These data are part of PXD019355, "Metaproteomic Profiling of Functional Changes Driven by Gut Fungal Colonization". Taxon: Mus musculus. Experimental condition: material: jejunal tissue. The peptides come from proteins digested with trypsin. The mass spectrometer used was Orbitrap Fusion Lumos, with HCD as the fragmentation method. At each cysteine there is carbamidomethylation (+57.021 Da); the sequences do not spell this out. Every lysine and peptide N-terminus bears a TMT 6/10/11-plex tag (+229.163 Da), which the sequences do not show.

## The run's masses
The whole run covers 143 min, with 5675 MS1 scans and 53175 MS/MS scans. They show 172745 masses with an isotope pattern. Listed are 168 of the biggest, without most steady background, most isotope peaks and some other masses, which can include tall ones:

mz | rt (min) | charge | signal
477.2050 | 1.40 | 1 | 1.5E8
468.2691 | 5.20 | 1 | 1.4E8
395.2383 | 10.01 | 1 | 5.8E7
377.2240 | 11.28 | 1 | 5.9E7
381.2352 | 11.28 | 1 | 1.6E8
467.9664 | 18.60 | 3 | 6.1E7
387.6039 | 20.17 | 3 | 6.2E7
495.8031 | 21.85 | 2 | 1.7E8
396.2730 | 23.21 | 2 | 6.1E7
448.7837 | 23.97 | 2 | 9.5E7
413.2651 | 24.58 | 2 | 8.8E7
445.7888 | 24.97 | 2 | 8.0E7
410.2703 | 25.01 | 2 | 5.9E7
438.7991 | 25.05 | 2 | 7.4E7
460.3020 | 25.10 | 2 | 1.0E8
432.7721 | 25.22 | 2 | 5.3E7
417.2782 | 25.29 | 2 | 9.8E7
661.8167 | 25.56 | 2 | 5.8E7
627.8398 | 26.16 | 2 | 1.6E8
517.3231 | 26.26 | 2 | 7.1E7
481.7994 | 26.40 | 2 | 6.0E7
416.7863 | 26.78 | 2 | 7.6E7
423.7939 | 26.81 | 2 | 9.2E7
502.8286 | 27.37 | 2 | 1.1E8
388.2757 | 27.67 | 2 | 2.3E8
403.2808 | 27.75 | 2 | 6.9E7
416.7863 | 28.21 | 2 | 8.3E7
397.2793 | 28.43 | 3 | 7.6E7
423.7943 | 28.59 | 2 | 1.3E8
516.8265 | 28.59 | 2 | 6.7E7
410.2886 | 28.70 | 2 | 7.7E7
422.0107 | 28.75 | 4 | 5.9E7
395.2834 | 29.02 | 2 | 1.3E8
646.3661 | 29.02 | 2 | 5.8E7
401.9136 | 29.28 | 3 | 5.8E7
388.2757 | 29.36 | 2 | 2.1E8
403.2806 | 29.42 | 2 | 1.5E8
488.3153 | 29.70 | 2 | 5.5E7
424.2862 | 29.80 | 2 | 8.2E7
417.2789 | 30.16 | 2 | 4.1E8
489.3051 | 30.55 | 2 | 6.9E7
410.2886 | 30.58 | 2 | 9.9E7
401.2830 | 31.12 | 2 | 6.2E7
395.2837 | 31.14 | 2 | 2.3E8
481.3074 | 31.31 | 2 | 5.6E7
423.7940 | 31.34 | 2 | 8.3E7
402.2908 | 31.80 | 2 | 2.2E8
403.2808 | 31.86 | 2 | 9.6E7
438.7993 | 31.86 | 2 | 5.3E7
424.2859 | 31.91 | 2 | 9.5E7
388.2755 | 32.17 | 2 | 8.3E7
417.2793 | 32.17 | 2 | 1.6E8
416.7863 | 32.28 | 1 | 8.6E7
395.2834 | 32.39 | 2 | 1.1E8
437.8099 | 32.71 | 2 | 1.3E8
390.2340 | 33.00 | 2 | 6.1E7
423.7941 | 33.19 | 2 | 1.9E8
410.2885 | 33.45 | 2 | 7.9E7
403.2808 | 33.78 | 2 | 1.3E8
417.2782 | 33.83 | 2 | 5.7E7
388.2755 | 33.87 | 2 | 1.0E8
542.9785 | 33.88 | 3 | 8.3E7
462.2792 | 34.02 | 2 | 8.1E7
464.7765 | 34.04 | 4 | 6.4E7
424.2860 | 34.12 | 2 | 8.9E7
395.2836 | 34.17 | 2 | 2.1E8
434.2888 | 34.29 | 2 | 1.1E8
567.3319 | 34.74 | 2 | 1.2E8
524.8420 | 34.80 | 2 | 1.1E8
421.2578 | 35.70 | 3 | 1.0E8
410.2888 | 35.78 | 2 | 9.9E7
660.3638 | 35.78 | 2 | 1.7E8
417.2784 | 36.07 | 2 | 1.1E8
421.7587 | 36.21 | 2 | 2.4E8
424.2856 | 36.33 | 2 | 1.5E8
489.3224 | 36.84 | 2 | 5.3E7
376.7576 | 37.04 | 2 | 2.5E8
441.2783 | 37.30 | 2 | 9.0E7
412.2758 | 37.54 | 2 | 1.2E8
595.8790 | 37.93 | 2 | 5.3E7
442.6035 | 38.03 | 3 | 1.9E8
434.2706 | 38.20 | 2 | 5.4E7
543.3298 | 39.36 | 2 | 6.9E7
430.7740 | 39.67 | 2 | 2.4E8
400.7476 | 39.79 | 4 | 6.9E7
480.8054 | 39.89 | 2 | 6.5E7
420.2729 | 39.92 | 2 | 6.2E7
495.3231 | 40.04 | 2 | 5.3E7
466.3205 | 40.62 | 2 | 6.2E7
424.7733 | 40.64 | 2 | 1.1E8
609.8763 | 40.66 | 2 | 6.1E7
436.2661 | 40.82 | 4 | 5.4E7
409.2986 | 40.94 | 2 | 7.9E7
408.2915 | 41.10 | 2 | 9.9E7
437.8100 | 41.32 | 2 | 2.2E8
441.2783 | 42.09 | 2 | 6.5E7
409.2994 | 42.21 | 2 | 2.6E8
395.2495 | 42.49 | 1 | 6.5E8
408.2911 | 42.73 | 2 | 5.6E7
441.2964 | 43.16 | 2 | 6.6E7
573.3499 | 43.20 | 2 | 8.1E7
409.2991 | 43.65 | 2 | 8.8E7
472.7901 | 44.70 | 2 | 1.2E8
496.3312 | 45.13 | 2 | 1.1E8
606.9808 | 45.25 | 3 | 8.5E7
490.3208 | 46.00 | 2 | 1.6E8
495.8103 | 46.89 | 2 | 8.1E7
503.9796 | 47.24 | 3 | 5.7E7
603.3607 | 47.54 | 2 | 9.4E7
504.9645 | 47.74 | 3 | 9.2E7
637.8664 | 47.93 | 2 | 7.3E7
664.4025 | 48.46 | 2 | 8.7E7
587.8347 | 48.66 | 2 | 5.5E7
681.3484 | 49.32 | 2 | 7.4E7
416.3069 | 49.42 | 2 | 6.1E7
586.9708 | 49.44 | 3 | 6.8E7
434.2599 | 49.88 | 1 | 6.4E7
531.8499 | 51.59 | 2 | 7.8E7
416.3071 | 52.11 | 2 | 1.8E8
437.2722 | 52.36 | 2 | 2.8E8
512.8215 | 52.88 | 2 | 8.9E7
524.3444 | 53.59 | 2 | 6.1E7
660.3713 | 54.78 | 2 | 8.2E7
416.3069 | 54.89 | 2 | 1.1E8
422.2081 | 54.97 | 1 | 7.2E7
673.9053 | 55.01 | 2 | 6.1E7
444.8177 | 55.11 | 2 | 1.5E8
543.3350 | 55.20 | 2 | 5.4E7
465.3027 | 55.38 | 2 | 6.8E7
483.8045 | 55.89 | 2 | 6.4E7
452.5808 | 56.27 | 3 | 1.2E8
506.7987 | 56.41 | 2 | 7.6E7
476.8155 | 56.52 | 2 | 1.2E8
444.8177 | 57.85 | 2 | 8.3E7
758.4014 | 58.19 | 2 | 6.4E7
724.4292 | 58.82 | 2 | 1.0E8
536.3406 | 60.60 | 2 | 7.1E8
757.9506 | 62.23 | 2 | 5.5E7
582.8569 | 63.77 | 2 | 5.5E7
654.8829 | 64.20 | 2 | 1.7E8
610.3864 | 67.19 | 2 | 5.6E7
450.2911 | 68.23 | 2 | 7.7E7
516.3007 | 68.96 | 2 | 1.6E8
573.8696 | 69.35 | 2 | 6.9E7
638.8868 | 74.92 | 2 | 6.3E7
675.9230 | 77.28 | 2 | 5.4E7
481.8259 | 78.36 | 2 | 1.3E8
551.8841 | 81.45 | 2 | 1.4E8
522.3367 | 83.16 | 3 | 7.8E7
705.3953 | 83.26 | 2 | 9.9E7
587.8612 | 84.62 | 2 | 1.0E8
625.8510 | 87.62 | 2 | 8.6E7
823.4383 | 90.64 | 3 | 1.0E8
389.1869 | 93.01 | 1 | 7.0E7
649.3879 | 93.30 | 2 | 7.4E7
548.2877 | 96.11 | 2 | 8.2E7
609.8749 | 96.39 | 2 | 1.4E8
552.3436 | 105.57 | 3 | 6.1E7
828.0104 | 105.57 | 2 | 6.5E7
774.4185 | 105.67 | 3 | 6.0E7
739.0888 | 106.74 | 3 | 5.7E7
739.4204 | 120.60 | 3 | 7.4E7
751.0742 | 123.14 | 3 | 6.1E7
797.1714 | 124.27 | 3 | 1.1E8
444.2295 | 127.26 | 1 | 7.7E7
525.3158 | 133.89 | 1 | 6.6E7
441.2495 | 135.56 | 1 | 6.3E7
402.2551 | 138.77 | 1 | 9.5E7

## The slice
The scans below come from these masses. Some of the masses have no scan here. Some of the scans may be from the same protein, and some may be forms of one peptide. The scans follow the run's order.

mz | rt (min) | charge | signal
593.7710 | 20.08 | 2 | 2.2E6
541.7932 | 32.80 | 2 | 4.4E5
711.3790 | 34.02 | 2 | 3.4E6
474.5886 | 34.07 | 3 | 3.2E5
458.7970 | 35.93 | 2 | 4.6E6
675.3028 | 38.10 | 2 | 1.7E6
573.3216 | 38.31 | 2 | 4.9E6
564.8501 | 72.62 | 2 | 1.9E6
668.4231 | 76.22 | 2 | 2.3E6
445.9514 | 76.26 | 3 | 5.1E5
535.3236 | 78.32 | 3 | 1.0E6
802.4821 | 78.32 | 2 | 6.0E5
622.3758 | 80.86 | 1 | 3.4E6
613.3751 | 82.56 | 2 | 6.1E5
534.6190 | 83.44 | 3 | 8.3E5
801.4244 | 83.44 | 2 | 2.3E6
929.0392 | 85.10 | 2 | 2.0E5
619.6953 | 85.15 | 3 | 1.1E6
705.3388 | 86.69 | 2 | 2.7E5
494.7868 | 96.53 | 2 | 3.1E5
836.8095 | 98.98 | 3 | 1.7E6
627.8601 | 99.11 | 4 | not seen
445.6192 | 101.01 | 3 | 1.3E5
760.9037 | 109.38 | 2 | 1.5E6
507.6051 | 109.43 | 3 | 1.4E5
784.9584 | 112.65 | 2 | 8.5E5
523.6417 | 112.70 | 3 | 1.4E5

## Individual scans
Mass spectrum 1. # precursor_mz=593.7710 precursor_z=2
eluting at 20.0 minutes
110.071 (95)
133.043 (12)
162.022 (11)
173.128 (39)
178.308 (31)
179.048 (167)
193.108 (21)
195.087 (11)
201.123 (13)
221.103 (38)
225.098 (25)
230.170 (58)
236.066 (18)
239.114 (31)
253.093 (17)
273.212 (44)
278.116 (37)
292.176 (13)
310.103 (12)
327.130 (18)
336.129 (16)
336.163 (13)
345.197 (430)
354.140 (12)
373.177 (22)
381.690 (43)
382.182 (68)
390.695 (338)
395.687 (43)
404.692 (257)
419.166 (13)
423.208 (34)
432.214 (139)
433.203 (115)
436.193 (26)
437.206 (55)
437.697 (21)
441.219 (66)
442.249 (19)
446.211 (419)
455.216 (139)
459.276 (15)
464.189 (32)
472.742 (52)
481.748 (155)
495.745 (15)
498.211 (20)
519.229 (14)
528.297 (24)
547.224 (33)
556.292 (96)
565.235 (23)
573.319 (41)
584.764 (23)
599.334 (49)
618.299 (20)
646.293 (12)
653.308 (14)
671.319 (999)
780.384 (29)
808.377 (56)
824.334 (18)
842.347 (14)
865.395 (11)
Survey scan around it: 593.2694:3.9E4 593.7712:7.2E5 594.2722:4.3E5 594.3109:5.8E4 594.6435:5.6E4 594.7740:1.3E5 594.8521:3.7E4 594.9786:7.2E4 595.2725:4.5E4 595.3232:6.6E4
Possible peptides:
- DPNDHTVC 0.99
Source protein: NADH-cytochrome b5 reductase 3 (Cyb5r3, Q9DCN2)
Interpreted peaks: 179.048 [y1]; 278.116 [y2]; 842.347 [y7]; 345.197 [b1]; 442.249 [b2]; 556.292 [b3]; 671.319 [b4]; 808.377 [b5]; 404.692 [b5^2]; 455.216 [b6^2]; 498.211 [y4-18]; 824.334 [y7-18]; 653.308 [b4-18]; 395.687 [b5-18^2]; 446.211 [b6-18^2]; 495.745 [b7-18^2]; 528.297 [a3]; 780.384 [a5]; 584.764 [precursor-18^2]; 173.128 [int. TV-28]; 201.123 [int. TV]; 221.103 [int. HT-18]; 225.098 [int. DH-28]; 239.114 [int. HT]; 253.093 [int. DH]; 327.130 [int. PND]; 336.129 [int. DHT-18]; 354.140 [int. DHT]; 464.189 [int. PNDH]; 565.235 [int. PNDHT]; 110.071 [imm(H)]; 133.043 [imm(C(cam))]; 230.170 [intact tag]

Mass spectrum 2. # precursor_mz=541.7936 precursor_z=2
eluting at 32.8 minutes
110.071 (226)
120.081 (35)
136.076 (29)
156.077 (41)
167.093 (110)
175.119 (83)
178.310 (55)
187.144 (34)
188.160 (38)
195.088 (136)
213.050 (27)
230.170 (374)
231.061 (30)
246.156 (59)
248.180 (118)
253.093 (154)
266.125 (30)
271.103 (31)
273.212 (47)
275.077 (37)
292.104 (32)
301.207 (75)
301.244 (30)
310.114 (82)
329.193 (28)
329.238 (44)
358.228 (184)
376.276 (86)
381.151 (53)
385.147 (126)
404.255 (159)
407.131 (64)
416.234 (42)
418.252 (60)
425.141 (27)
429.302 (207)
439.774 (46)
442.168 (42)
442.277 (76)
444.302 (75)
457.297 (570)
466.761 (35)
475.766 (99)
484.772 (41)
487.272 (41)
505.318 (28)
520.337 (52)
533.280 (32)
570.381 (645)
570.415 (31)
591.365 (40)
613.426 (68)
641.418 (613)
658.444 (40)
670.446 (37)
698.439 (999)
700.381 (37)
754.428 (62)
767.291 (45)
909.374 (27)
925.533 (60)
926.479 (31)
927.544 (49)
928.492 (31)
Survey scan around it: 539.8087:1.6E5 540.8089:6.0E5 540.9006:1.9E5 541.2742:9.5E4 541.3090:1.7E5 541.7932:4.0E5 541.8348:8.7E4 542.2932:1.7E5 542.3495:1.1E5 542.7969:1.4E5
Possible peptides:
- AGVLAGHDN 0.99
Source protein: Guanine nucleotide-binding protein G(I)/G(S)/G(T) subunit beta-1 (Gnb1, P62874) (or a close relative)
Interpreted peaks: 385.147 [y3]; 442.168 [y4]; 301.207 [b1]; 358.228 [b2]; 457.297 [b3]; 570.381 [b4]; 641.418 [b5]; 698.439 [b6]; 418.252 [b7^2]; 475.766 [b8^2]; 231.061 [y2-17]; 425.141 [y4-17]; 466.761 [b8-18^2]; 273.212 [a1]; 429.302 [a3]; 613.426 [a5]; 670.446 [a6]; 533.280 [precursor-17^2]; 167.093 [int. GH-28]; 195.088 [int. GH]; 253.093 [int. HD]; 266.125 [int. AGH]; 310.114 [int. GHD]; 381.151 [int. AGHD]; 110.071 [imm(H)]; 230.170 [intact tag]

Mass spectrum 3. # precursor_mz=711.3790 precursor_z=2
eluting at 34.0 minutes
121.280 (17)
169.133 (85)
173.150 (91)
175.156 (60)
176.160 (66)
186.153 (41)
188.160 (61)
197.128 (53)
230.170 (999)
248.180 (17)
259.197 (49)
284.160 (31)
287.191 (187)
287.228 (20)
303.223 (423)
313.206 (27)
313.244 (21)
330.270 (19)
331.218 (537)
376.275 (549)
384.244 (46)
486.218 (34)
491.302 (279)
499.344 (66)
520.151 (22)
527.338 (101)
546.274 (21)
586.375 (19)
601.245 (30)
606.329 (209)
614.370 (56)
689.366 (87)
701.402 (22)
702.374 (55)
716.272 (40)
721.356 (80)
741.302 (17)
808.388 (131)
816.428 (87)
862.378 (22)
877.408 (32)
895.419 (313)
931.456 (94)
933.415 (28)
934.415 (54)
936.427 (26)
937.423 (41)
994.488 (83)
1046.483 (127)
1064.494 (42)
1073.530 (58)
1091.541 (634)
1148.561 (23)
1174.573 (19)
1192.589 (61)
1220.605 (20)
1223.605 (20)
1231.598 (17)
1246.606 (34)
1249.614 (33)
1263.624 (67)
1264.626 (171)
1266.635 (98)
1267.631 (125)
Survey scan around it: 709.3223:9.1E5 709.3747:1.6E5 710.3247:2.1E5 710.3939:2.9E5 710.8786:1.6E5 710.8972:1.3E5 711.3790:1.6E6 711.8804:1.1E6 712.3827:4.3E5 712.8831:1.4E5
Possible peptides:
- TPVSSDDDK 0.99
Source protein: NADH-cytochrome b5 reductase 3 (Cyb5r3, Q9DCN2)
Interpreted peaks: 376.275 [y1]; 491.302 [y2]; 606.329 [y3]; 721.356 [y4]; 808.388 [y5]; 895.419 [y6]; 994.488 [y7]; 1091.541 [y8]; 546.274 [y8^2]; 331.218 [b1]; 527.338 [b3]; 614.370 [b4]; 701.402 [b5]; 816.428 [b6]; 931.456 [b7]; 1046.483 [b8]; 877.408 [y6-18]; 1073.530 [y8-18]; 303.223 [a1]; 499.344 [a3]; 586.375 [a4]; 702.374 [precursor-18^2]; 169.133 [int. PV-28]; 197.128 [int. PV]; 284.160 [int. PVS]; 486.218 [int. PVSSD]; 601.245 [int. PVSSDD]; 230.170 [intact tag]

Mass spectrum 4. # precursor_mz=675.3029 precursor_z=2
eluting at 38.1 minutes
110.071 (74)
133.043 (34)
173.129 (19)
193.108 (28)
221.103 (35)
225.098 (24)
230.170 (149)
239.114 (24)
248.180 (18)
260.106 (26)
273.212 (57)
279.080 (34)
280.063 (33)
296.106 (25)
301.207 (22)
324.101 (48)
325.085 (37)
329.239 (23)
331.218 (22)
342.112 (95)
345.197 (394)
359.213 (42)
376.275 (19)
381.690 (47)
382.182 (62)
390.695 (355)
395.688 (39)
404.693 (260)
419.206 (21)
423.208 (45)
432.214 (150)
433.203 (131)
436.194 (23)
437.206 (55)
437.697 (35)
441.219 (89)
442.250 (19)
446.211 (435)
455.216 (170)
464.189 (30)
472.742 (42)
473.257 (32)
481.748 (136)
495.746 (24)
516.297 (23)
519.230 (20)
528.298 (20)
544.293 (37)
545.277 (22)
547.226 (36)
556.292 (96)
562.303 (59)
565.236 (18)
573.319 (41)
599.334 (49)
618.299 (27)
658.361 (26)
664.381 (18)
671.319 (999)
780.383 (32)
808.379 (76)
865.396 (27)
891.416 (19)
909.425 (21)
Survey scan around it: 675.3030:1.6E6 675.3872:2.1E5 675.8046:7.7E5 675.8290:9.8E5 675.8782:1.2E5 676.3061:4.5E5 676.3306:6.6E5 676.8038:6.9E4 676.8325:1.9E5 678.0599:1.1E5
Compared with scan 1, this peptide measures about 163.06 Da heavier. Shared peaks include scan 1's b1, b2, b3, b4, b5, b5^2 and b6^2. Moved by the same mass: that scan's y1 to 342.112 (y2 here).
Possible peptides:
- DPNDHTVCY 0.99
Source protein: NADH-cytochrome b5 reductase 3 (Cyb5r3, Q9DCN2)
Interpreted peaks: 342.112 [y2]; 345.197 [b1]; 442.250 [b2]; 556.292 [b3]; 671.319 [b4]; 808.379 [b5]; 404.693 [b5^2]; 909.425 [b6]; 455.216 [b6^2]; 324.101 [y2-18]; 395.688 [b5-18^2]; 891.416 [b6-18]; 446.211 [b6-18^2]; 495.746 [b7-18^2]; 528.298 [a3]; 780.383 [a5]; 221.103 [int. HT-18]; 239.114 [int. HT]; 260.106 [int. VC]; 464.189 [int. PNDH]; 565.236 [int. PNDHT]; 110.071 [imm(H)]; 133.043 [imm(C(cam))]; 230.170 [intact tag]

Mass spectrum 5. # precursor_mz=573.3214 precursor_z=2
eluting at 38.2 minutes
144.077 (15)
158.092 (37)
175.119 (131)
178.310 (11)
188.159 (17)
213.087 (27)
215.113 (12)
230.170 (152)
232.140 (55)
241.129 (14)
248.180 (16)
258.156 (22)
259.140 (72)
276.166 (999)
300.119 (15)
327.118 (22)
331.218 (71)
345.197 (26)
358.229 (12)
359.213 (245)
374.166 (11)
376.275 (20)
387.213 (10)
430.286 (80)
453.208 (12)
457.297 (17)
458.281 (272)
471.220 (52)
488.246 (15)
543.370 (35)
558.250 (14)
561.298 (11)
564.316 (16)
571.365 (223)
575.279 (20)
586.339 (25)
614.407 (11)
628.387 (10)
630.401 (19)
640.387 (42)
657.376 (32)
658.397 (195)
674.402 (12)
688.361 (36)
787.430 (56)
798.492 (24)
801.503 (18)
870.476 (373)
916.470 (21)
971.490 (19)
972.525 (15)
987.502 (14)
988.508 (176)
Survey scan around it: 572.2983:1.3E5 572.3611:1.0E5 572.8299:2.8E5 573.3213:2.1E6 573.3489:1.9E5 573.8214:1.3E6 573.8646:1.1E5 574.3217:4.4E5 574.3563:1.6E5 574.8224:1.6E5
Possible peptides:
- EVISPDTR 0.99
Source protein: NADH-cytochrome b5 reductase 3 (Cyb5r3, Q9DCN2)
Interpreted peaks: 175.119 [y1]; 276.166 [y2]; 488.246 [y4]; 575.279 [y5]; 688.361 [y6]; 787.430 [y7]; 359.213 [b1]; 458.281 [b2]; 571.365 [b3]; 658.397 [b4]; 870.476 [b6]; 158.092 [y1-17]; 258.156 [y2-18]; 259.140 [y2-17]; 374.166 [y3-17]; 471.220 [y4-17]; 558.250 [y5-17]; 640.387 [b4-18]; 331.218 [a1]; 430.286 [a2]; 543.370 [a3]; 630.401 [a4]; 564.316 [precursor-18^2]; 213.087 [int. PD]; 300.119 [int. SPD]; 230.170 [intact tag]

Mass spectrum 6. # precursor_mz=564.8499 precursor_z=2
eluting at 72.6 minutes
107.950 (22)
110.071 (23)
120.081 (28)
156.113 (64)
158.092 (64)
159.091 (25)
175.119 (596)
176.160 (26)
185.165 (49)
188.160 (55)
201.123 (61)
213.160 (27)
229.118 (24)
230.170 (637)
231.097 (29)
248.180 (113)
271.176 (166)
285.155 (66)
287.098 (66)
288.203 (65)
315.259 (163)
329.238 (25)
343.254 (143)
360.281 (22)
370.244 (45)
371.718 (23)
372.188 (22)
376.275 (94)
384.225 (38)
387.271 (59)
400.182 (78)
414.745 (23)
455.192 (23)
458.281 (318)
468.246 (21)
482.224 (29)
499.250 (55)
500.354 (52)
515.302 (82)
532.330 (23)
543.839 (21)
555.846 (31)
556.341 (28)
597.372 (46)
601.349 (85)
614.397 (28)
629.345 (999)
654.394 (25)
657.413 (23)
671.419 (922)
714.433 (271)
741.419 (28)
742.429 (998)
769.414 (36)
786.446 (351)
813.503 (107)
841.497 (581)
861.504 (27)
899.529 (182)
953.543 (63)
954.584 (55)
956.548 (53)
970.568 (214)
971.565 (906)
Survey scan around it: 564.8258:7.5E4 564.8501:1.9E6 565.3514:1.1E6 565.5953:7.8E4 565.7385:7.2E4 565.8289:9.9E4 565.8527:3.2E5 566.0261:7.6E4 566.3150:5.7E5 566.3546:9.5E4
Possible peptides:
- IDGNLVIR 0.99
Source protein: NADH-cytochrome b5 reductase 3 (Cyb5r3, Q9DCN2)
Interpreted peaks: 175.119 [y1]; 288.203 [y2]; 387.271 [y3]; 500.354 [y4]; 614.397 [y5]; 671.419 [y6]; 786.446 [y7]; 343.254 [b1]; 458.281 [b2]; 515.302 [b3]; 629.345 [b4]; 742.429 [b5]; 841.497 [b6]; 954.584 [b7]; 158.092 [y1-17]; 271.176 [y2-17]; 370.244 [y3-17]; 597.372 [y5-17]; 654.394 [y6-17]; 769.414 [y7-17]; 315.259 [a1]; 601.349 [a4]; 714.433 [a5]; 813.503 [a6]; 555.846 [precursor-18^2]; 556.341 [precursor-17^2]; 185.165 [int. LV-28]; 213.160 [int. LV]; 285.155 [int. GNL]; 287.098 [int. DGN]; 384.225 [int. GNLV]; 400.182 [int. DGNL]; 230.170 [intact tag]

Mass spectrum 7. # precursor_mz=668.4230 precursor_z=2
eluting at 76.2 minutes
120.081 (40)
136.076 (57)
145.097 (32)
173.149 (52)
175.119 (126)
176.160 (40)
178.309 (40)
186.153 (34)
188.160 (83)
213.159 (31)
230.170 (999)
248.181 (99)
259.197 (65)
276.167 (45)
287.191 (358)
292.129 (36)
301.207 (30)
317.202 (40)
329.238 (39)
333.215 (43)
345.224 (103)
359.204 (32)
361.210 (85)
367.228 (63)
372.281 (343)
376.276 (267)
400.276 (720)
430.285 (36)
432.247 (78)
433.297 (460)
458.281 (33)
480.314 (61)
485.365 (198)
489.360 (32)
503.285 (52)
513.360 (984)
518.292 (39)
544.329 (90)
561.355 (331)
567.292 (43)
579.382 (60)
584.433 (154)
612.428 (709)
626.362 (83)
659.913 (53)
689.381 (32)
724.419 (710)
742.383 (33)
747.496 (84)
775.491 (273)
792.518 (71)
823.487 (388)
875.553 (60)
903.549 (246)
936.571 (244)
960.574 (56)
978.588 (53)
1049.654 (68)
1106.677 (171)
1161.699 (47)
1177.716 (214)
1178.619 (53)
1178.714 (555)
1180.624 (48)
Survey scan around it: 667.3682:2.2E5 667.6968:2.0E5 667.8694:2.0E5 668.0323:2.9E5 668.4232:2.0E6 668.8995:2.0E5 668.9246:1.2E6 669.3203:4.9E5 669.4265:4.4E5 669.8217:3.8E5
Possible peptides:
- GLLVYQGK 0.99
Source protein: NADH-cytochrome b5 reductase 3 (Cyb5r3, Q9DCN2)
Interpreted peaks: 376.276 [y1]; 433.297 [y2]; 561.355 [y3]; 724.419 [y4]; 823.487 [y5]; 936.571 [y6]; 1049.654 [y7]; 287.191 [b1]; 400.276 [b2]; 513.360 [b3]; 612.428 [b4]; 775.491 [b5]; 903.549 [b6]; 960.574 [b7]; 544.329 [y3-17]; 259.197 [a1]; 372.281 [a2]; 485.365 [a3]; 584.433 [a4]; 747.496 [a5]; 875.553 [a6]; 659.913 [precursor-17^2]; 213.159 [int. LV]; 292.129 [int. YQ]; 136.076 [imm(Y)]; 230.170 [intact tag]

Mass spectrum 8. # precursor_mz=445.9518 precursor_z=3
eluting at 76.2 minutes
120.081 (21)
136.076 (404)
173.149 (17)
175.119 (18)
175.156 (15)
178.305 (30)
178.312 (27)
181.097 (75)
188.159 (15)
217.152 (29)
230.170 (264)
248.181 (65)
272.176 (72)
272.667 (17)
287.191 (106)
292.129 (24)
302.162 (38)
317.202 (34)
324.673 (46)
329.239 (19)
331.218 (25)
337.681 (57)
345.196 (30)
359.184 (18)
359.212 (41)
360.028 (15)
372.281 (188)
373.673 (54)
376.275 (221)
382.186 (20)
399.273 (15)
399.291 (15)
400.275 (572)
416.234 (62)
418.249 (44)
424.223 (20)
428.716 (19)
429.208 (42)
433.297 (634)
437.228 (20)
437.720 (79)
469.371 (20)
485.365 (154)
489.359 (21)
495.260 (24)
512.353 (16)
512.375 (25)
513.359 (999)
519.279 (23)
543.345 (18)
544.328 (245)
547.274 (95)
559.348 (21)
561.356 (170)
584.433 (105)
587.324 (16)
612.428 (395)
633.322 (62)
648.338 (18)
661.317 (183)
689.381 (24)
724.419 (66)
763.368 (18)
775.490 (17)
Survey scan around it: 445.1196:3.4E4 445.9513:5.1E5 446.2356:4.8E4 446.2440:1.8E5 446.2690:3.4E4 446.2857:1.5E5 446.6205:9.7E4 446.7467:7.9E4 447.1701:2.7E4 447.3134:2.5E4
The same neutral mass as scan 7, in a different charge state and at about the same time. Recurring here: that scan's b2, b3, b4, b5, y1, y2, y3 and y4.
Possible peptides:
- GLLVYQGK 0.99
Source protein: NADH-cytochrome b5 reductase 3 (Cyb5r3, Q9DCN2)
Interpreted peaks: 376.275 [y1]; 433.297 [y2]; 217.152 [y2^2]; 561.356 [y3]; 724.419 [y4]; 287.191 [b1]; 400.275 [b2]; 513.359 [b3]; 612.428 [b4]; 775.490 [b5]; 543.345 [y3-18]; 544.328 [y3-17]; 272.667 [y3-17^2]; 372.281 [a2]; 485.365 [a3]; 584.433 [a4]; 292.129 [int. YQ]; 136.076 [imm(Y)]; 230.170 [intact tag]

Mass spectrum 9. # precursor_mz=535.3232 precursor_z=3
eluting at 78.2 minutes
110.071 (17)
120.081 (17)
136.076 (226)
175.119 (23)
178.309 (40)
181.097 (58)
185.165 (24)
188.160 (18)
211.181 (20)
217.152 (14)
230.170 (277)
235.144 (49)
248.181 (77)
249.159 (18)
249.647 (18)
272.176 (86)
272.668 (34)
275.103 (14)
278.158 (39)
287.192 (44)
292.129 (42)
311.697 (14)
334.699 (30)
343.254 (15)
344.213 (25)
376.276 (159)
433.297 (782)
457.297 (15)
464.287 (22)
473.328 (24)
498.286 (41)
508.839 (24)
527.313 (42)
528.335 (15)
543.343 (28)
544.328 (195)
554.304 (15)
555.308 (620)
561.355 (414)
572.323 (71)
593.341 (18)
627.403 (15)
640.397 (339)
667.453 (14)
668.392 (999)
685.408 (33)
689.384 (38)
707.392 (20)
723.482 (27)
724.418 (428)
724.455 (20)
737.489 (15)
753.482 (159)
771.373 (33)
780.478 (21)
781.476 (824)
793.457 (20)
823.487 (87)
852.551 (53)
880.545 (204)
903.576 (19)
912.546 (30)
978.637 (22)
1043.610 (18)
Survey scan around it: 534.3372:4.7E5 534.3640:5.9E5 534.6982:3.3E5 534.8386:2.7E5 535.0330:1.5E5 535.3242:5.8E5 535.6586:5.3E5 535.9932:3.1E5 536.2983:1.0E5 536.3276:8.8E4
Against scan 8, the neutral mass is about 268.11 Da heavier. Shared peaks include scan 8's b1, y1, y2, y2^2, y3 and y4. Shifted by that mass: scan 8's b2 to 668.392 (b5 here), b3 to 781.476 (b6 here), b4 to 880.545 (b7 here), b5 to 1043.610 (b8 here).
Possible peptides:
- GPNGLLVYQGK 0.99
Source protein: NADH-cytochrome b5 reductase 3 (Cyb5r3, Q9DCN2)
Interpreted peaks: 376.276 [y1]; 433.297 [y2]; 217.152 [y2^2]; 561.355 [y3]; 724.418 [y4]; 823.487 [y5]; 287.192 [b1]; 498.286 [b3]; 555.308 [b4]; 668.392 [b5]; 781.476 [b6]; 880.545 [b7]; 1043.610 [b8]; 543.343 [y3-18]; 544.328 [y3-17]; 272.668 [y3-17^2]; 707.392 [y4-17]; 527.313 [a4]; 640.397 [a5]; 753.482 [a6]; 852.551 [a7]; 292.129 [int. YQ]; 136.076 [imm(Y)]; 230.170 [intact tag]

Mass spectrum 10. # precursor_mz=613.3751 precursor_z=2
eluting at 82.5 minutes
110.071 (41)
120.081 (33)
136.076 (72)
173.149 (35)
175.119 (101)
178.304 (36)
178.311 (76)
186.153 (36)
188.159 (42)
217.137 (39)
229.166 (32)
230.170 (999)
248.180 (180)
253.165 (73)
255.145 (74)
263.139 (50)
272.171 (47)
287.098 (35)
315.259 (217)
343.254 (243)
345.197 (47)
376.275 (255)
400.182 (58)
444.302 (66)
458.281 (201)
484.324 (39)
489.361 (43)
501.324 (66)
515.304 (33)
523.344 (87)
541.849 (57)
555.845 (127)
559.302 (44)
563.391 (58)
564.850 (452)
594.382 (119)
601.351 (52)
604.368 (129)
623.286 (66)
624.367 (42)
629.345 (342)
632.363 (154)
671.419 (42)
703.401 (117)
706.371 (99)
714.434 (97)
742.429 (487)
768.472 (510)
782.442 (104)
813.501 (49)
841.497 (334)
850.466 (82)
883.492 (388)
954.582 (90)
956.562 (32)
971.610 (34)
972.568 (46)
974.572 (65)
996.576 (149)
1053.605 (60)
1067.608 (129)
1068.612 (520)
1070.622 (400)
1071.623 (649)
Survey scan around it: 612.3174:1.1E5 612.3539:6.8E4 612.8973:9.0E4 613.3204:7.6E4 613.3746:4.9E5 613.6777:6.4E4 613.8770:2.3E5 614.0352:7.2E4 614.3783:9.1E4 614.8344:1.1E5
Against scan 6, the neutral mass is about 97.05 Da heavier. Shared peaks include scan 6's b1, b2, b3, b4, b5, b6 and b7. Moved by the same mass: that scan's y1 to 272.171 (y2 here), y3 to 484.324 (y4 here), y6 to 768.472 (y7 here), y7 to 883.492 (y8 here).
Possible peptides:
- IDGNLVIRP 0.99
Source protein: NADH-cytochrome b5 reductase 3 (Cyb5r3, Q9DCN2)
Interpreted peaks: 272.171 [y2]; 484.324 [y4]; 768.472 [y7]; 883.492 [y8]; 343.254 [b1]; 458.281 [b2]; 515.304 [b3]; 629.345 [b4]; 742.429 [b5]; 841.497 [b6]; 954.582 [b7]; 555.845 [b8^2]; 255.145 [y2-17]; 315.259 [a1]; 601.351 [a4]; 714.434 [a5]; 813.501 [a6]; 604.368 [precursor-18^2]; 287.098 [int. DGN]; 400.182 [int. DGNL]; 230.170 [intact tag]

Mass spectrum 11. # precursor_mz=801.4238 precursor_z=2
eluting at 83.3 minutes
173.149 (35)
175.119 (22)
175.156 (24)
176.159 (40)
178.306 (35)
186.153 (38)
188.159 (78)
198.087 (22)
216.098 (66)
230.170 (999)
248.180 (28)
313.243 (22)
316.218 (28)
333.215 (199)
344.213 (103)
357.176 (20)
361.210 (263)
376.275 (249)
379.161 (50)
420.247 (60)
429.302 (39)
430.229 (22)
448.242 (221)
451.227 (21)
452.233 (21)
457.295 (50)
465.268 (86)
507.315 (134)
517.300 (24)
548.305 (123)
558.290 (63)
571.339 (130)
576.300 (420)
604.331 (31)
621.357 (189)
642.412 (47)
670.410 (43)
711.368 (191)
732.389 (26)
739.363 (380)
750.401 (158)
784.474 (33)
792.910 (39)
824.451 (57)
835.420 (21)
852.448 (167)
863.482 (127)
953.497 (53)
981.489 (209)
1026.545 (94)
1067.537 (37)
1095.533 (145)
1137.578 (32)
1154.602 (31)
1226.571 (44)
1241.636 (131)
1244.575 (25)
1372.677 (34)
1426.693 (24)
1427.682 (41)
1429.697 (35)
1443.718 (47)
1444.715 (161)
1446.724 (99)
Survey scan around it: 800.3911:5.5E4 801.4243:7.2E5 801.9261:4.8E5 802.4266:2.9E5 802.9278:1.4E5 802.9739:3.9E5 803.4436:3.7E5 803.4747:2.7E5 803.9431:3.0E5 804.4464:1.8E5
Possible peptides:
- MSQYLENMK 0.99
Source protein: NADH-cytochrome b5 reductase 3 (Cyb5r3, Q9DCN2)
Interpreted peaks: 376.275 [y1]; 507.315 [y2]; 621.357 [y3]; 750.401 [y4]; 863.482 [y5]; 1026.545 [y6]; 1154.602 [y7]; 1241.636 [y8]; 361.210 [b1]; 448.242 [b2]; 576.300 [b3]; 739.363 [b4]; 852.448 [b5]; 981.489 [b6]; 1095.533 [b7]; 1226.571 [b8]; 604.331 [y3-17]; 732.389 [y4-18]; 1137.578 [y7-17]; 430.229 [b2-18]; 558.290 [b3-18]; 835.420 [b5-17]; 333.215 [a1]; 420.247 [a2]; 548.305 [a3]; 711.368 [a4]; 824.451 [a5]; 953.497 [a6]; 1067.537 [a7]; 792.910 [precursor-17^2]; 198.087 [int. SQ-18]; 216.098 [int. SQ]; 357.176 [int. LEN]; 379.161 [int. SQY]; 230.170 [intact tag]

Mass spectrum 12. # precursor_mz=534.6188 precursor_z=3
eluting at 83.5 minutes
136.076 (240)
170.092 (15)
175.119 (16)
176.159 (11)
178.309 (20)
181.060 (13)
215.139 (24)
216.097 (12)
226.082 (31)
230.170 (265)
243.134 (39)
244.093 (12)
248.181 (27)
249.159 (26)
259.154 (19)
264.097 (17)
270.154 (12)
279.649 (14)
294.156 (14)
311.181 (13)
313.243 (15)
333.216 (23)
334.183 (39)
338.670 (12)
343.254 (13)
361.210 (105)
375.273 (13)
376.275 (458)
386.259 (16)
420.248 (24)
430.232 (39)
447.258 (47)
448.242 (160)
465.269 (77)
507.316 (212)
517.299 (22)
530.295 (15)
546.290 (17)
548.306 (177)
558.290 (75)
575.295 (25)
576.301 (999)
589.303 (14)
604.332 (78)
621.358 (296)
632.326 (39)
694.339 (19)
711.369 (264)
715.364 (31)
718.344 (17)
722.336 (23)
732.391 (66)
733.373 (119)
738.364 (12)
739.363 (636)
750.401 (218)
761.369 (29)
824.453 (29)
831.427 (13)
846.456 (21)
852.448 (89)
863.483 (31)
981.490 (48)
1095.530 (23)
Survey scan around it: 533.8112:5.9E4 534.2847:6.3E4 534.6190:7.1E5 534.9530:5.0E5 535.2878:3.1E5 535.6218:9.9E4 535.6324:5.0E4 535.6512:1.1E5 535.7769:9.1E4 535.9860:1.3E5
The same neutral mass as scan 11, in a different charge state and at about the same time. The peaks in common include that scan's b5, b6, b7, y1, y2, y3, y4 and y5.
Possible peptides:
- MSQYLENMK 0.99
Source protein: NADH-cytochrome b5 reductase 3 (Cyb5r3, Q9DCN2)
Interpreted peaks: 376.275 [y1]; 507.316 [y2]; 621.358 [y3]; 311.181 [y3^2]; 750.401 [y4]; 863.483 [y5]; 361.210 [b1]; 448.242 [b2]; 576.301 [b3]; 739.363 [b4]; 852.448 [b5]; 981.490 [b6]; 1095.530 [b7]; 604.332 [y3-17]; 732.391 [y4-18]; 733.373 [y4-17]; 846.456 [y5-17]; 430.232 [b2-18]; 558.290 [b3-18]; 722.336 [b4-17]; 333.216 [a1]; 420.248 [a2]; 548.306 [a3]; 711.369 [a4]; 824.453 [a5]; 215.139 [int. LE-28]; 216.097 [int. SQ]; 226.082 [int. EN-18]; 243.134 [int. LE]; 244.093 [int. EN]; 136.076 [imm(Y)]; 230.170 [intact tag]

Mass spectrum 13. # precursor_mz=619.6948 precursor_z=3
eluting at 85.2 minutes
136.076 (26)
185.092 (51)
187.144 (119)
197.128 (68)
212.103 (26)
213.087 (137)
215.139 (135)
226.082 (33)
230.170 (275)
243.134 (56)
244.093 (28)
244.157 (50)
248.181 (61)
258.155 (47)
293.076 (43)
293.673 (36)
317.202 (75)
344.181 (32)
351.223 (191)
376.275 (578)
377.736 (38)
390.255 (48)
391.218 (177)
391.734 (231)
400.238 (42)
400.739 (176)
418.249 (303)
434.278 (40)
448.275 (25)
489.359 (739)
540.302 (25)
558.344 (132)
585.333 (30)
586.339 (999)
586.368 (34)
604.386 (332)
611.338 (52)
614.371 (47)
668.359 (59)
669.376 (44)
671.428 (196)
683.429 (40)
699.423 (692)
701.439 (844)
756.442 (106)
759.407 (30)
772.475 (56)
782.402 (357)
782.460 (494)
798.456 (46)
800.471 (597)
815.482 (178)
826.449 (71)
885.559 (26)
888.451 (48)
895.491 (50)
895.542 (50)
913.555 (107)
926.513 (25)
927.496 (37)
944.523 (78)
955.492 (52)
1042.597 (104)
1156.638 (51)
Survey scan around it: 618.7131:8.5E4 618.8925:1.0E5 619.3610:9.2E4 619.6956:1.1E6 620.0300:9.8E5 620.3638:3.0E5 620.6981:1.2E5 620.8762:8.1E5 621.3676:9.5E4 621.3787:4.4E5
Possible peptides:
- STPAITLENPDIK 0.99
Source protein: NADH-cytochrome b5 reductase 3 (Cyb5r3, Q9DCN2)
Interpreted peaks: 376.275 [y1]; 489.359 [y2]; 604.386 [y3]; 701.439 [y4]; 351.223 [y4^2]; 815.482 [y5]; 944.523 [y6]; 317.202 [b1]; 418.249 [b2]; 586.339 [b4]; 699.423 [b5]; 800.471 [b6]; 913.555 [b7]; 1042.597 [b8]; 1156.638 [b9]; 683.429 [y4-18]; 798.456 [y5-17]; 926.513 [y6-18]; 927.496 [y6-17]; 400.238 [b2-18]; 782.460 [b6-18]; 895.542 [b7-18]; 390.255 [a2]; 558.344 [a4]; 671.428 [a5]; 772.475 [a6]; 885.559 [a7]; 185.092 [int. PD-28]; 187.144 [int. IT-28]; 197.128 [int. IT-18]; 212.103 [int. NP]; 213.087 [int. PD]; 215.139 [int. IT]; 226.082 [int. EN-18]; 243.134 [int. LE]; 244.093 [int. EN]; 344.181 [int. TLE]; 230.170 [intact tag]

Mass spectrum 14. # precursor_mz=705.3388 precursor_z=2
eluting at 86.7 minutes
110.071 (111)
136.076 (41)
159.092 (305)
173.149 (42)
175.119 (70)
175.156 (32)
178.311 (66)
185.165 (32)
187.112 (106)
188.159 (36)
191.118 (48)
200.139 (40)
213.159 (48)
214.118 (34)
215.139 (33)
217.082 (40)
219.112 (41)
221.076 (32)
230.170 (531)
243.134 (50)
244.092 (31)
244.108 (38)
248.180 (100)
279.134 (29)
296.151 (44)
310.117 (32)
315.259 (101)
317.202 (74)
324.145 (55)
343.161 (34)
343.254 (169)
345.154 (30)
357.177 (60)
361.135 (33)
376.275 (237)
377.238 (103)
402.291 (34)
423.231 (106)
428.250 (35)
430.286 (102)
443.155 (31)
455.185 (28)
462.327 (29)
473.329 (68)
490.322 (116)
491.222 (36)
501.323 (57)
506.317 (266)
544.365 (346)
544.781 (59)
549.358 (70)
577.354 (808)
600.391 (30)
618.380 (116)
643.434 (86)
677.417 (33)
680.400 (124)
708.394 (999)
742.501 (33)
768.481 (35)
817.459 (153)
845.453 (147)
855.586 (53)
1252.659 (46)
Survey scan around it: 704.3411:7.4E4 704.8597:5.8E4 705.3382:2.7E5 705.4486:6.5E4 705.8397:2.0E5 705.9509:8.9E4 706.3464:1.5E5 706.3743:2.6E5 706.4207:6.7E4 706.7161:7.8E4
Possible peptides:
- IYAMHWGTDS 0.99
Source protein: Guanine nucleotide-binding protein G(I)/G(S)/G(T) subunit beta-1 (Gnb1, P62874) (or a close relative)
Interpreted peaks: 221.076 [y2]; 343.254 [b1]; 506.317 [b2]; 577.354 [b3]; 708.394 [b4]; 845.453 [b5]; 423.231 [b5^2]; 544.781 [b7^2]; 361.135 [y4-18]; 315.259 [a1]; 549.358 [a3]; 680.400 [a4]; 817.459 [a5]; 217.082 [int. TD]; 244.108 [int. WG]; 296.151 [int. HW-28]; 324.145 [int. HW]; 345.154 [int. WGT]; 455.185 [int. MHW]; 110.071 [imm(H)]; 136.076 [imm(Y)]; 159.092 [imm(W)]; 230.170 [intact tag]

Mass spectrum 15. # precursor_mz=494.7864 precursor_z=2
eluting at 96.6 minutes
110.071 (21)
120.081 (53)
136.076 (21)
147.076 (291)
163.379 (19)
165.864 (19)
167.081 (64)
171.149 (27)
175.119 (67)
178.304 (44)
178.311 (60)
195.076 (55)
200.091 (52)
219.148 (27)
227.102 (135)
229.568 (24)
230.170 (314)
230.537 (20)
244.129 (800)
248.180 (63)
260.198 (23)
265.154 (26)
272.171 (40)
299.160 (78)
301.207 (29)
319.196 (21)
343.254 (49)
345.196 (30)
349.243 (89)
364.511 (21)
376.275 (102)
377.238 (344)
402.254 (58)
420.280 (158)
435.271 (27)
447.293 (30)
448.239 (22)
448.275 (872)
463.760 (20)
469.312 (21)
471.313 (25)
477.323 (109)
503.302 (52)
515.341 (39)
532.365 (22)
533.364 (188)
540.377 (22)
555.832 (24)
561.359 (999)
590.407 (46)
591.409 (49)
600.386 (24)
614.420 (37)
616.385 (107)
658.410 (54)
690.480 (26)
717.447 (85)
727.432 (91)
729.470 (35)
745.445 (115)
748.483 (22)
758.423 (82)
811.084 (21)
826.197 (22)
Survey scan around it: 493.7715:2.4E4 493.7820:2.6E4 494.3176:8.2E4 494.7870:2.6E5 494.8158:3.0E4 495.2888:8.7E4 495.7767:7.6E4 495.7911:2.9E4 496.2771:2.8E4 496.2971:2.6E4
Possible peptides:
- FALPSPQ 0.95
Source protein: NADH-cytochrome b5 reductase 3 (Cyb5r3, Q9DCN2)
Interpreted peaks: 147.076 [y1]; 244.129 [y2]; 377.238 [b1]; 448.275 [b2]; 561.359 [b3]; 658.410 [b4]; 745.445 [b5]; 227.102 [y2-17]; 727.432 [b5-18]; 349.243 [a1]; 420.280 [a2]; 533.364 [a3]; 717.447 [a5]; 120.081 [imm(F)]; 230.170 [intact tag]

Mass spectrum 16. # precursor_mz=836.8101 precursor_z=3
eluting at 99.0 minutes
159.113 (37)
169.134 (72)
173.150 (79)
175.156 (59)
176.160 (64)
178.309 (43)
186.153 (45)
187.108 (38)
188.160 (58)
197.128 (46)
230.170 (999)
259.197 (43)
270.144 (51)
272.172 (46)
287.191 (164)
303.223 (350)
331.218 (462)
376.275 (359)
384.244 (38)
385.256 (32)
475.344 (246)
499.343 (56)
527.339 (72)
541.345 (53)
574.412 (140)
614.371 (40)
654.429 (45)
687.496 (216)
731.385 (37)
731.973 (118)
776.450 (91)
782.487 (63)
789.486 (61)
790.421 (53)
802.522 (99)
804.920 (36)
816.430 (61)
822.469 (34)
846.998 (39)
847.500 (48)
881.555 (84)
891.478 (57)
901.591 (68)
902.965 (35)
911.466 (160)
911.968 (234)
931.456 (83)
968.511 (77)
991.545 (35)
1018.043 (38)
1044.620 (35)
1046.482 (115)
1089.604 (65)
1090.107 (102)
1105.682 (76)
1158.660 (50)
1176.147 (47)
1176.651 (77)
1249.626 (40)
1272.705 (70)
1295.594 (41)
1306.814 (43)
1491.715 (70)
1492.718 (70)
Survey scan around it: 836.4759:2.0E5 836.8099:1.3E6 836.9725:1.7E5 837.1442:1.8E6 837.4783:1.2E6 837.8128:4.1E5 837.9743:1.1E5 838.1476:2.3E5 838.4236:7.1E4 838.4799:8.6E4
Compared with scan 3, this peptide measures about 1086.67 Da heavier. Recurring here: that scan's b1, b3, b4, b6, b7, b8 and y1. Moved by the same mass, divided by the ion's charge: scan 3's y8^2 to 1089.604 (y16^2 here).
Possible peptides:
- TPVSSDDDKGFVDLVVK 0.99
Source protein: NADH-cytochrome b5 reductase 3 (Cyb5r3, Q9DCN2)
Interpreted peaks: 376.275 [y1]; 475.344 [y2]; 574.412 [y3]; 687.496 [y4]; 802.522 [y5]; 901.591 [y6]; 1105.682 [y8]; 731.973 [y9^2]; 789.486 [y10^2]; 846.998 [y11^2]; 991.545 [y14^2]; 1089.604 [y16^2]; 331.218 [b1]; 527.339 [b3]; 614.371 [b4]; 816.430 [b6]; 931.456 [b7]; 1046.482 [b8]; 911.466 [b13^2]; 303.223 [a1]; 499.343 [a3]; 159.113 [int. VS-28]; 169.134 [int. PV-28]; 187.108 [int. VS]; 197.128 [int. PV]; 230.170 [intact tag]; 847.500 [y11^2 M+1]; 911.968 [b13^2 M+1]; 1090.107 [y16^2 M+1]

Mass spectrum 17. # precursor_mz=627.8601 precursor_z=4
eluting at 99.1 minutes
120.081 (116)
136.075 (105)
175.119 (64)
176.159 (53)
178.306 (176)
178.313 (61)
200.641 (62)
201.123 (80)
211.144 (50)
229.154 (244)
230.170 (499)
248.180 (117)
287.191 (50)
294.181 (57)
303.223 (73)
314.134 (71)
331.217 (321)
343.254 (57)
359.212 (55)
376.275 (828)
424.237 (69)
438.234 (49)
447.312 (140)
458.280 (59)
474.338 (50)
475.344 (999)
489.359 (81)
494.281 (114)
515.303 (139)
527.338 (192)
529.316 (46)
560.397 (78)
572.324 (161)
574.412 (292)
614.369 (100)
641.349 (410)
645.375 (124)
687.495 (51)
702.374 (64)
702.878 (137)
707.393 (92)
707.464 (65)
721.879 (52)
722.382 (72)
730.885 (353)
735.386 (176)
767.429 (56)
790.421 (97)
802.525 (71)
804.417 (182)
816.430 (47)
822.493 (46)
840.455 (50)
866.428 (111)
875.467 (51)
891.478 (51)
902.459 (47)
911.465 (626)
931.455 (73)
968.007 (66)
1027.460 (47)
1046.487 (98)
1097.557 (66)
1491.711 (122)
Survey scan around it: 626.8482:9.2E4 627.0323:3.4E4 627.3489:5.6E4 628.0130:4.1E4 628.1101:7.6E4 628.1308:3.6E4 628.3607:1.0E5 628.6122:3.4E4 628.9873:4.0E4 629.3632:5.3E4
The same neutral mass as scan 16, at another charge and at about the same time. Shared peaks include that scan's b7, b8, b13^2, y1, y2, y3, y4 and y5.
Possible peptides:
- TPVSSDDDKGFVDLVVK 0.99
Source protein: NADH-cytochrome b5 reductase 3 (Cyb5r3, Q9DCN2)
Interpreted peaks: 376.275 [y1]; 475.344 [y2]; 574.412 [y3]; 687.495 [y4]; 802.525 [y5]; 331.217 [b1]; 527.338 [b3]; 614.369 [b4]; 816.430 [b6]; 931.455 [b7]; 1046.487 [b8]; 702.374 [b9^2]; 730.885 [b10^2]; 804.417 [b11^2]; 911.465 [b13^2]; 968.007 [b14^2]; 721.879 [b10-18^2]; 902.459 [b13-18^2]; 303.223 [a1]; 120.081 [imm(F)]; 230.170 [intact tag]; 722.382 [b10-18^2 M+1]

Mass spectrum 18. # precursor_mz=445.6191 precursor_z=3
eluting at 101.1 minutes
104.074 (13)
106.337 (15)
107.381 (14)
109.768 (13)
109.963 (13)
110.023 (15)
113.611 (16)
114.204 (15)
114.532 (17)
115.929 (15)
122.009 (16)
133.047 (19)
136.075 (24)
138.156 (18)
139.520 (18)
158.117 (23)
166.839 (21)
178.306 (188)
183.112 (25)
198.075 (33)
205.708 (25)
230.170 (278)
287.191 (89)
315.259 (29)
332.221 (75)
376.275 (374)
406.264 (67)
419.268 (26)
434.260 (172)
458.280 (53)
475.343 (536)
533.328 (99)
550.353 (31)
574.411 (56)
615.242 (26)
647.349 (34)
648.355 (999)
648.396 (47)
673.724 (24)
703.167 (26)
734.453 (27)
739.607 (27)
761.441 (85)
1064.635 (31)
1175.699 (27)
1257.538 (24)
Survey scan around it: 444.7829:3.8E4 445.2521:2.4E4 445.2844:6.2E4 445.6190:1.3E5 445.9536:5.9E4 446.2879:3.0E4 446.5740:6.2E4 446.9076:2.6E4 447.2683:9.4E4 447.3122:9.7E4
Compared with scan 16, the neutral mass is about 1173.57 Da lighter. The peaks in common include that scan's y1, y2 and y3.
Possible peptides:
- GFVDLVVK 0.99
Source protein: NADH-cytochrome b5 reductase 3 (Cyb5r3, Q9DCN2)
Interpreted peaks: 376.275 [y1]; 475.343 [y2]; 574.411 [y3]; 287.191 [b1]; 434.260 [b2]; 533.328 [b3]; 648.355 [b4]; 761.441 [b5]; 406.264 [a2]; 230.170 [intact tag]

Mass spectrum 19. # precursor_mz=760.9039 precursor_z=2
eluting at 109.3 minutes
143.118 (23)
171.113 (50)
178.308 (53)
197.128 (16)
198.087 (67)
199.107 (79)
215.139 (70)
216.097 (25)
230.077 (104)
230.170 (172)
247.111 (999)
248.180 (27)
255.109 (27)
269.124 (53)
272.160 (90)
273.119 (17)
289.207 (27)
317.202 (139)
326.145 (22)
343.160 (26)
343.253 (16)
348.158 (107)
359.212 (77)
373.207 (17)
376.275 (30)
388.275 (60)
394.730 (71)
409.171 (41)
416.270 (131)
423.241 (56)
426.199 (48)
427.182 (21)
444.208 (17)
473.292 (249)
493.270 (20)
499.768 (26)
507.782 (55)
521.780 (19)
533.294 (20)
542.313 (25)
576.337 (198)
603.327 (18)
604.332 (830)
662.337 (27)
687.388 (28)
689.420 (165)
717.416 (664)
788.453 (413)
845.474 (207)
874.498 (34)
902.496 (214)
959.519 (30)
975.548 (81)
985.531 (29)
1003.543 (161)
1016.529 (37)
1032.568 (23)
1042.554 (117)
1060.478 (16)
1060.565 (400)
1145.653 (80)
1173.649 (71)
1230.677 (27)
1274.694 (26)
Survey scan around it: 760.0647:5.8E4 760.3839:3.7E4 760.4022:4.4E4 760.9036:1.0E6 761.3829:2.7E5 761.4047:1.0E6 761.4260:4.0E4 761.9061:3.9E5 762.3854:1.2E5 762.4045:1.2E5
Possible peptides:
- SVGMIAGGTGITPM 0.99
Source protein: NADH-cytochrome b5 reductase 3 (Cyb5r3, Q9DCN2)
Interpreted peaks: 247.111 [y2]; 348.158 [y3]; 317.202 [b1]; 416.270 [b2]; 473.292 [b3]; 604.332 [b4]; 717.416 [b5]; 788.453 [b6]; 845.474 [b7]; 902.496 [b8]; 1003.543 [b9]; 1060.565 [b10]; 1173.649 [b11]; 1274.694 [b12]; 985.531 [b9-18]; 1042.554 [b10-18]; 289.207 [a1]; 388.275 [a2]; 576.337 [a4]; 689.420 [a5]; 874.498 [a8]; 975.548 [a9]; 1032.568 [a10]; 1145.653 [a11]; 143.118 [int. GI-28]; 171.113 [int. GI]; 197.128 [int. IT-18]; 198.087 [int. GGT-18]; 199.107 [int. TP]; 215.139 [int. IT]; 216.097 [int. GGT]; 272.160 [int. TGI]; 273.119 [int. GGTG]; 373.207 [int. TGIT]; 230.170 [intact tag]

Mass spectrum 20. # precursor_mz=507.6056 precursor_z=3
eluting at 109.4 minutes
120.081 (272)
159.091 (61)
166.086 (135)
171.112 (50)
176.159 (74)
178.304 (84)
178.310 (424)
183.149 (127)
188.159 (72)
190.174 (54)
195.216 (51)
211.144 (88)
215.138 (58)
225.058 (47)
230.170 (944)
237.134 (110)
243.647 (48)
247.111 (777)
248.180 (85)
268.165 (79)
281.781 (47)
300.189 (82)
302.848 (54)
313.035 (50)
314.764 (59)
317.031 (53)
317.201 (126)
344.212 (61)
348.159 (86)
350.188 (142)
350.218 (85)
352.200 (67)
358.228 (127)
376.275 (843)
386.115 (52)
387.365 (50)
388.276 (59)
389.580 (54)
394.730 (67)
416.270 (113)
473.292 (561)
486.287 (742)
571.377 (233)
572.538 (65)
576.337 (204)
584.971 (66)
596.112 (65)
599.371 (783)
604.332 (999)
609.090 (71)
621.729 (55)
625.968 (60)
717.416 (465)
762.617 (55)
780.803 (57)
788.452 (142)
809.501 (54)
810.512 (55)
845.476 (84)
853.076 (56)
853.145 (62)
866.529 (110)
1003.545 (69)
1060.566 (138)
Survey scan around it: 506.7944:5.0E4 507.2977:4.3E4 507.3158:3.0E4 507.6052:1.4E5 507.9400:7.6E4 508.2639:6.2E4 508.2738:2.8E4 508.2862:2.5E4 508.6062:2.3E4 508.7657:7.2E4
The same neutral mass as scan 19, in a different charge state and at about the same time. Recurring here: that scan's b4, b5, b6, b7, b9, b10, y2 and y3.
Possible peptides:
- SVGMIAGGTGITPM 0.99
Source protein: NADH-cytochrome b5 reductase 3 (Cyb5r3, Q9DCN2)
Interpreted peaks: 247.111 [y2]; 348.159 [y3]; 317.201 [b1]; 416.270 [b2]; 473.292 [b3]; 604.332 [b4]; 717.416 [b5]; 788.452 [b6]; 845.476 [b7]; 1003.545 [b9]; 1060.566 [b10]; 388.276 [a2]; 576.337 [a4]; 230.170 [intact tag]

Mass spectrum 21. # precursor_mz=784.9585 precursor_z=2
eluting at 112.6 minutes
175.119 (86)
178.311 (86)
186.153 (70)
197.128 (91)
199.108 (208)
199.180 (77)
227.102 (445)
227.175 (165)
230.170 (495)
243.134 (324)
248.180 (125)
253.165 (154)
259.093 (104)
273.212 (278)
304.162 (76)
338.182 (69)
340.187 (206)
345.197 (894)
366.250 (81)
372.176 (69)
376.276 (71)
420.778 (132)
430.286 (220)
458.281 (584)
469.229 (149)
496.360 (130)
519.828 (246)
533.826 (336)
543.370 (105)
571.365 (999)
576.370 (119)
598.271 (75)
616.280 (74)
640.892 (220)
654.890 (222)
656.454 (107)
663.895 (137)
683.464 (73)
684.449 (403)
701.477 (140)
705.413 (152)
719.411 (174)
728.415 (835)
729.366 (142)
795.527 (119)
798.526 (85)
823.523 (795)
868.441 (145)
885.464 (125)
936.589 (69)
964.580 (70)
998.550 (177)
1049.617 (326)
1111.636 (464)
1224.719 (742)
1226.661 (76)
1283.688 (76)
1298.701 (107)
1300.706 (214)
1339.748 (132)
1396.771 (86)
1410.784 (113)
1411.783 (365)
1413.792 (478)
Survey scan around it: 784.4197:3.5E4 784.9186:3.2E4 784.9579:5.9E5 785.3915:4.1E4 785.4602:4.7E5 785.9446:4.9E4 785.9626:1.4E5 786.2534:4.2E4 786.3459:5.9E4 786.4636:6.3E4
Possible peptides:
- DILLRPELEEL 0.99
Source protein: NADH-cytochrome b5 reductase 3 (Cyb5r3, Q9DCN2)
Interpreted peaks: 729.366 [y6]; 885.464 [y7]; 998.550 [y8]; 1111.636 [y9]; 1224.719 [y10]; 345.197 [b1]; 458.281 [b2]; 571.365 [b3]; 684.449 [b4]; 420.778 [b5^2]; 533.826 [b7^2]; 654.890 [b9^2]; 719.411 [b10^2]; 243.134 [y2-18]; 372.176 [y3-18]; 868.441 [y7-17]; 823.523 [b5-17]; 1049.617 [b7-17]; 430.286 [a2]; 543.370 [a3]; 656.454 [a4]; 199.108 [int. PE-28]; 199.180 [int. IL-28]; 227.102 [int. PE]; 227.175 [int. IL]; 259.093 [int. EE]; 340.187 [int. PEL]; 469.229 [int. PELE]; 496.360 [int. ILLR]; 598.271 [int. PELEE]; 230.170 [intact tag]

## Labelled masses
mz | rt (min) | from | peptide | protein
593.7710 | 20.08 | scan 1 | DPNDHTVC | Cyb5r3
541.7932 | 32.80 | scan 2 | AGVLAGHDN | Gnb1 (or a close relative)
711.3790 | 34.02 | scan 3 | TPVSSDDDK | Cyb5r3
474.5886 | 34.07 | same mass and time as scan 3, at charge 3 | TPVSSDDDK | Cyb5r3
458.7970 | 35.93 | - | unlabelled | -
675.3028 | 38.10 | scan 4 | DPNDHTVCY | Cyb5r3
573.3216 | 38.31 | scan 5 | EVISPDTR | Cyb5r3
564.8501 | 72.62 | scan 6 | IDGNLVIR | Cyb5r3
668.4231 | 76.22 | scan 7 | GLLVYQGK | Cyb5r3
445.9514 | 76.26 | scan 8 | GLLVYQGK | Cyb5r3
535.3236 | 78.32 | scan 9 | GPNGLLVYQGK | Cyb5r3
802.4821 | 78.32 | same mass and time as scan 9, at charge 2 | GPNGLLVYQGK | Cyb5r3
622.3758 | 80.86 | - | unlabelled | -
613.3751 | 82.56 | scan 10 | IDGNLVIRP | Cyb5r3
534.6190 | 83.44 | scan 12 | MSQYLENMK | Cyb5r3
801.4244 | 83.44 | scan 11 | MSQYLENMK | Cyb5r3
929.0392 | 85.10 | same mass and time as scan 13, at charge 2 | STPAITLENPDIK | Cyb5r3
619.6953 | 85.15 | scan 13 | STPAITLENPDIK | Cyb5r3
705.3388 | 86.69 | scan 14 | IYAMHWGTDS | Gnb1 (or a close relative)
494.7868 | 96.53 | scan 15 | FALPSPQ | Cyb5r3
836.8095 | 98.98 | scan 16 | TPVSSDDDKGFVDLVVK | Cyb5r3
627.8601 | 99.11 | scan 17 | TPVSSDDDKGFVDLVVK | Cyb5r3
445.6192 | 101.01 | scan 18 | GFVDLVVK | Cyb5r3
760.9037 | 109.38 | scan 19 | SVGMIAGGTGITPM | Cyb5r3
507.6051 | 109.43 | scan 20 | SVGMIAGGTGITPM | Cyb5r3
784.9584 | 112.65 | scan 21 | DILLRPELEEL | Cyb5r3
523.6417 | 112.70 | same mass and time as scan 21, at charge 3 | DILLRPELEEL | Cyb5r3

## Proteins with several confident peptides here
- Scans 1, 3, 4, 5, 6, 7, 8, 9, 10, 11, 12, 13, 15, 16, 17, 18, 19, 20 and 21: 15 peptides of NADH-cytochrome b5 reductase 3 (Cyb5r3, Q9DCN2). These scans cover residues 30-42, 51-58, 62-68, 85-93, 95-111, 127-135, 144-154, 174-187, 197-205 and 215-225 of its 301 residues.
- Scans 2 and 14: 2 peptides of Guanine nucleotide-binding protein G(I)/G(S)/G(T) subunit beta-1 (Gnb1, P62874). These scans cover residues 58-67 and 305-313 of its 340 residues. Each could also come from a close relative.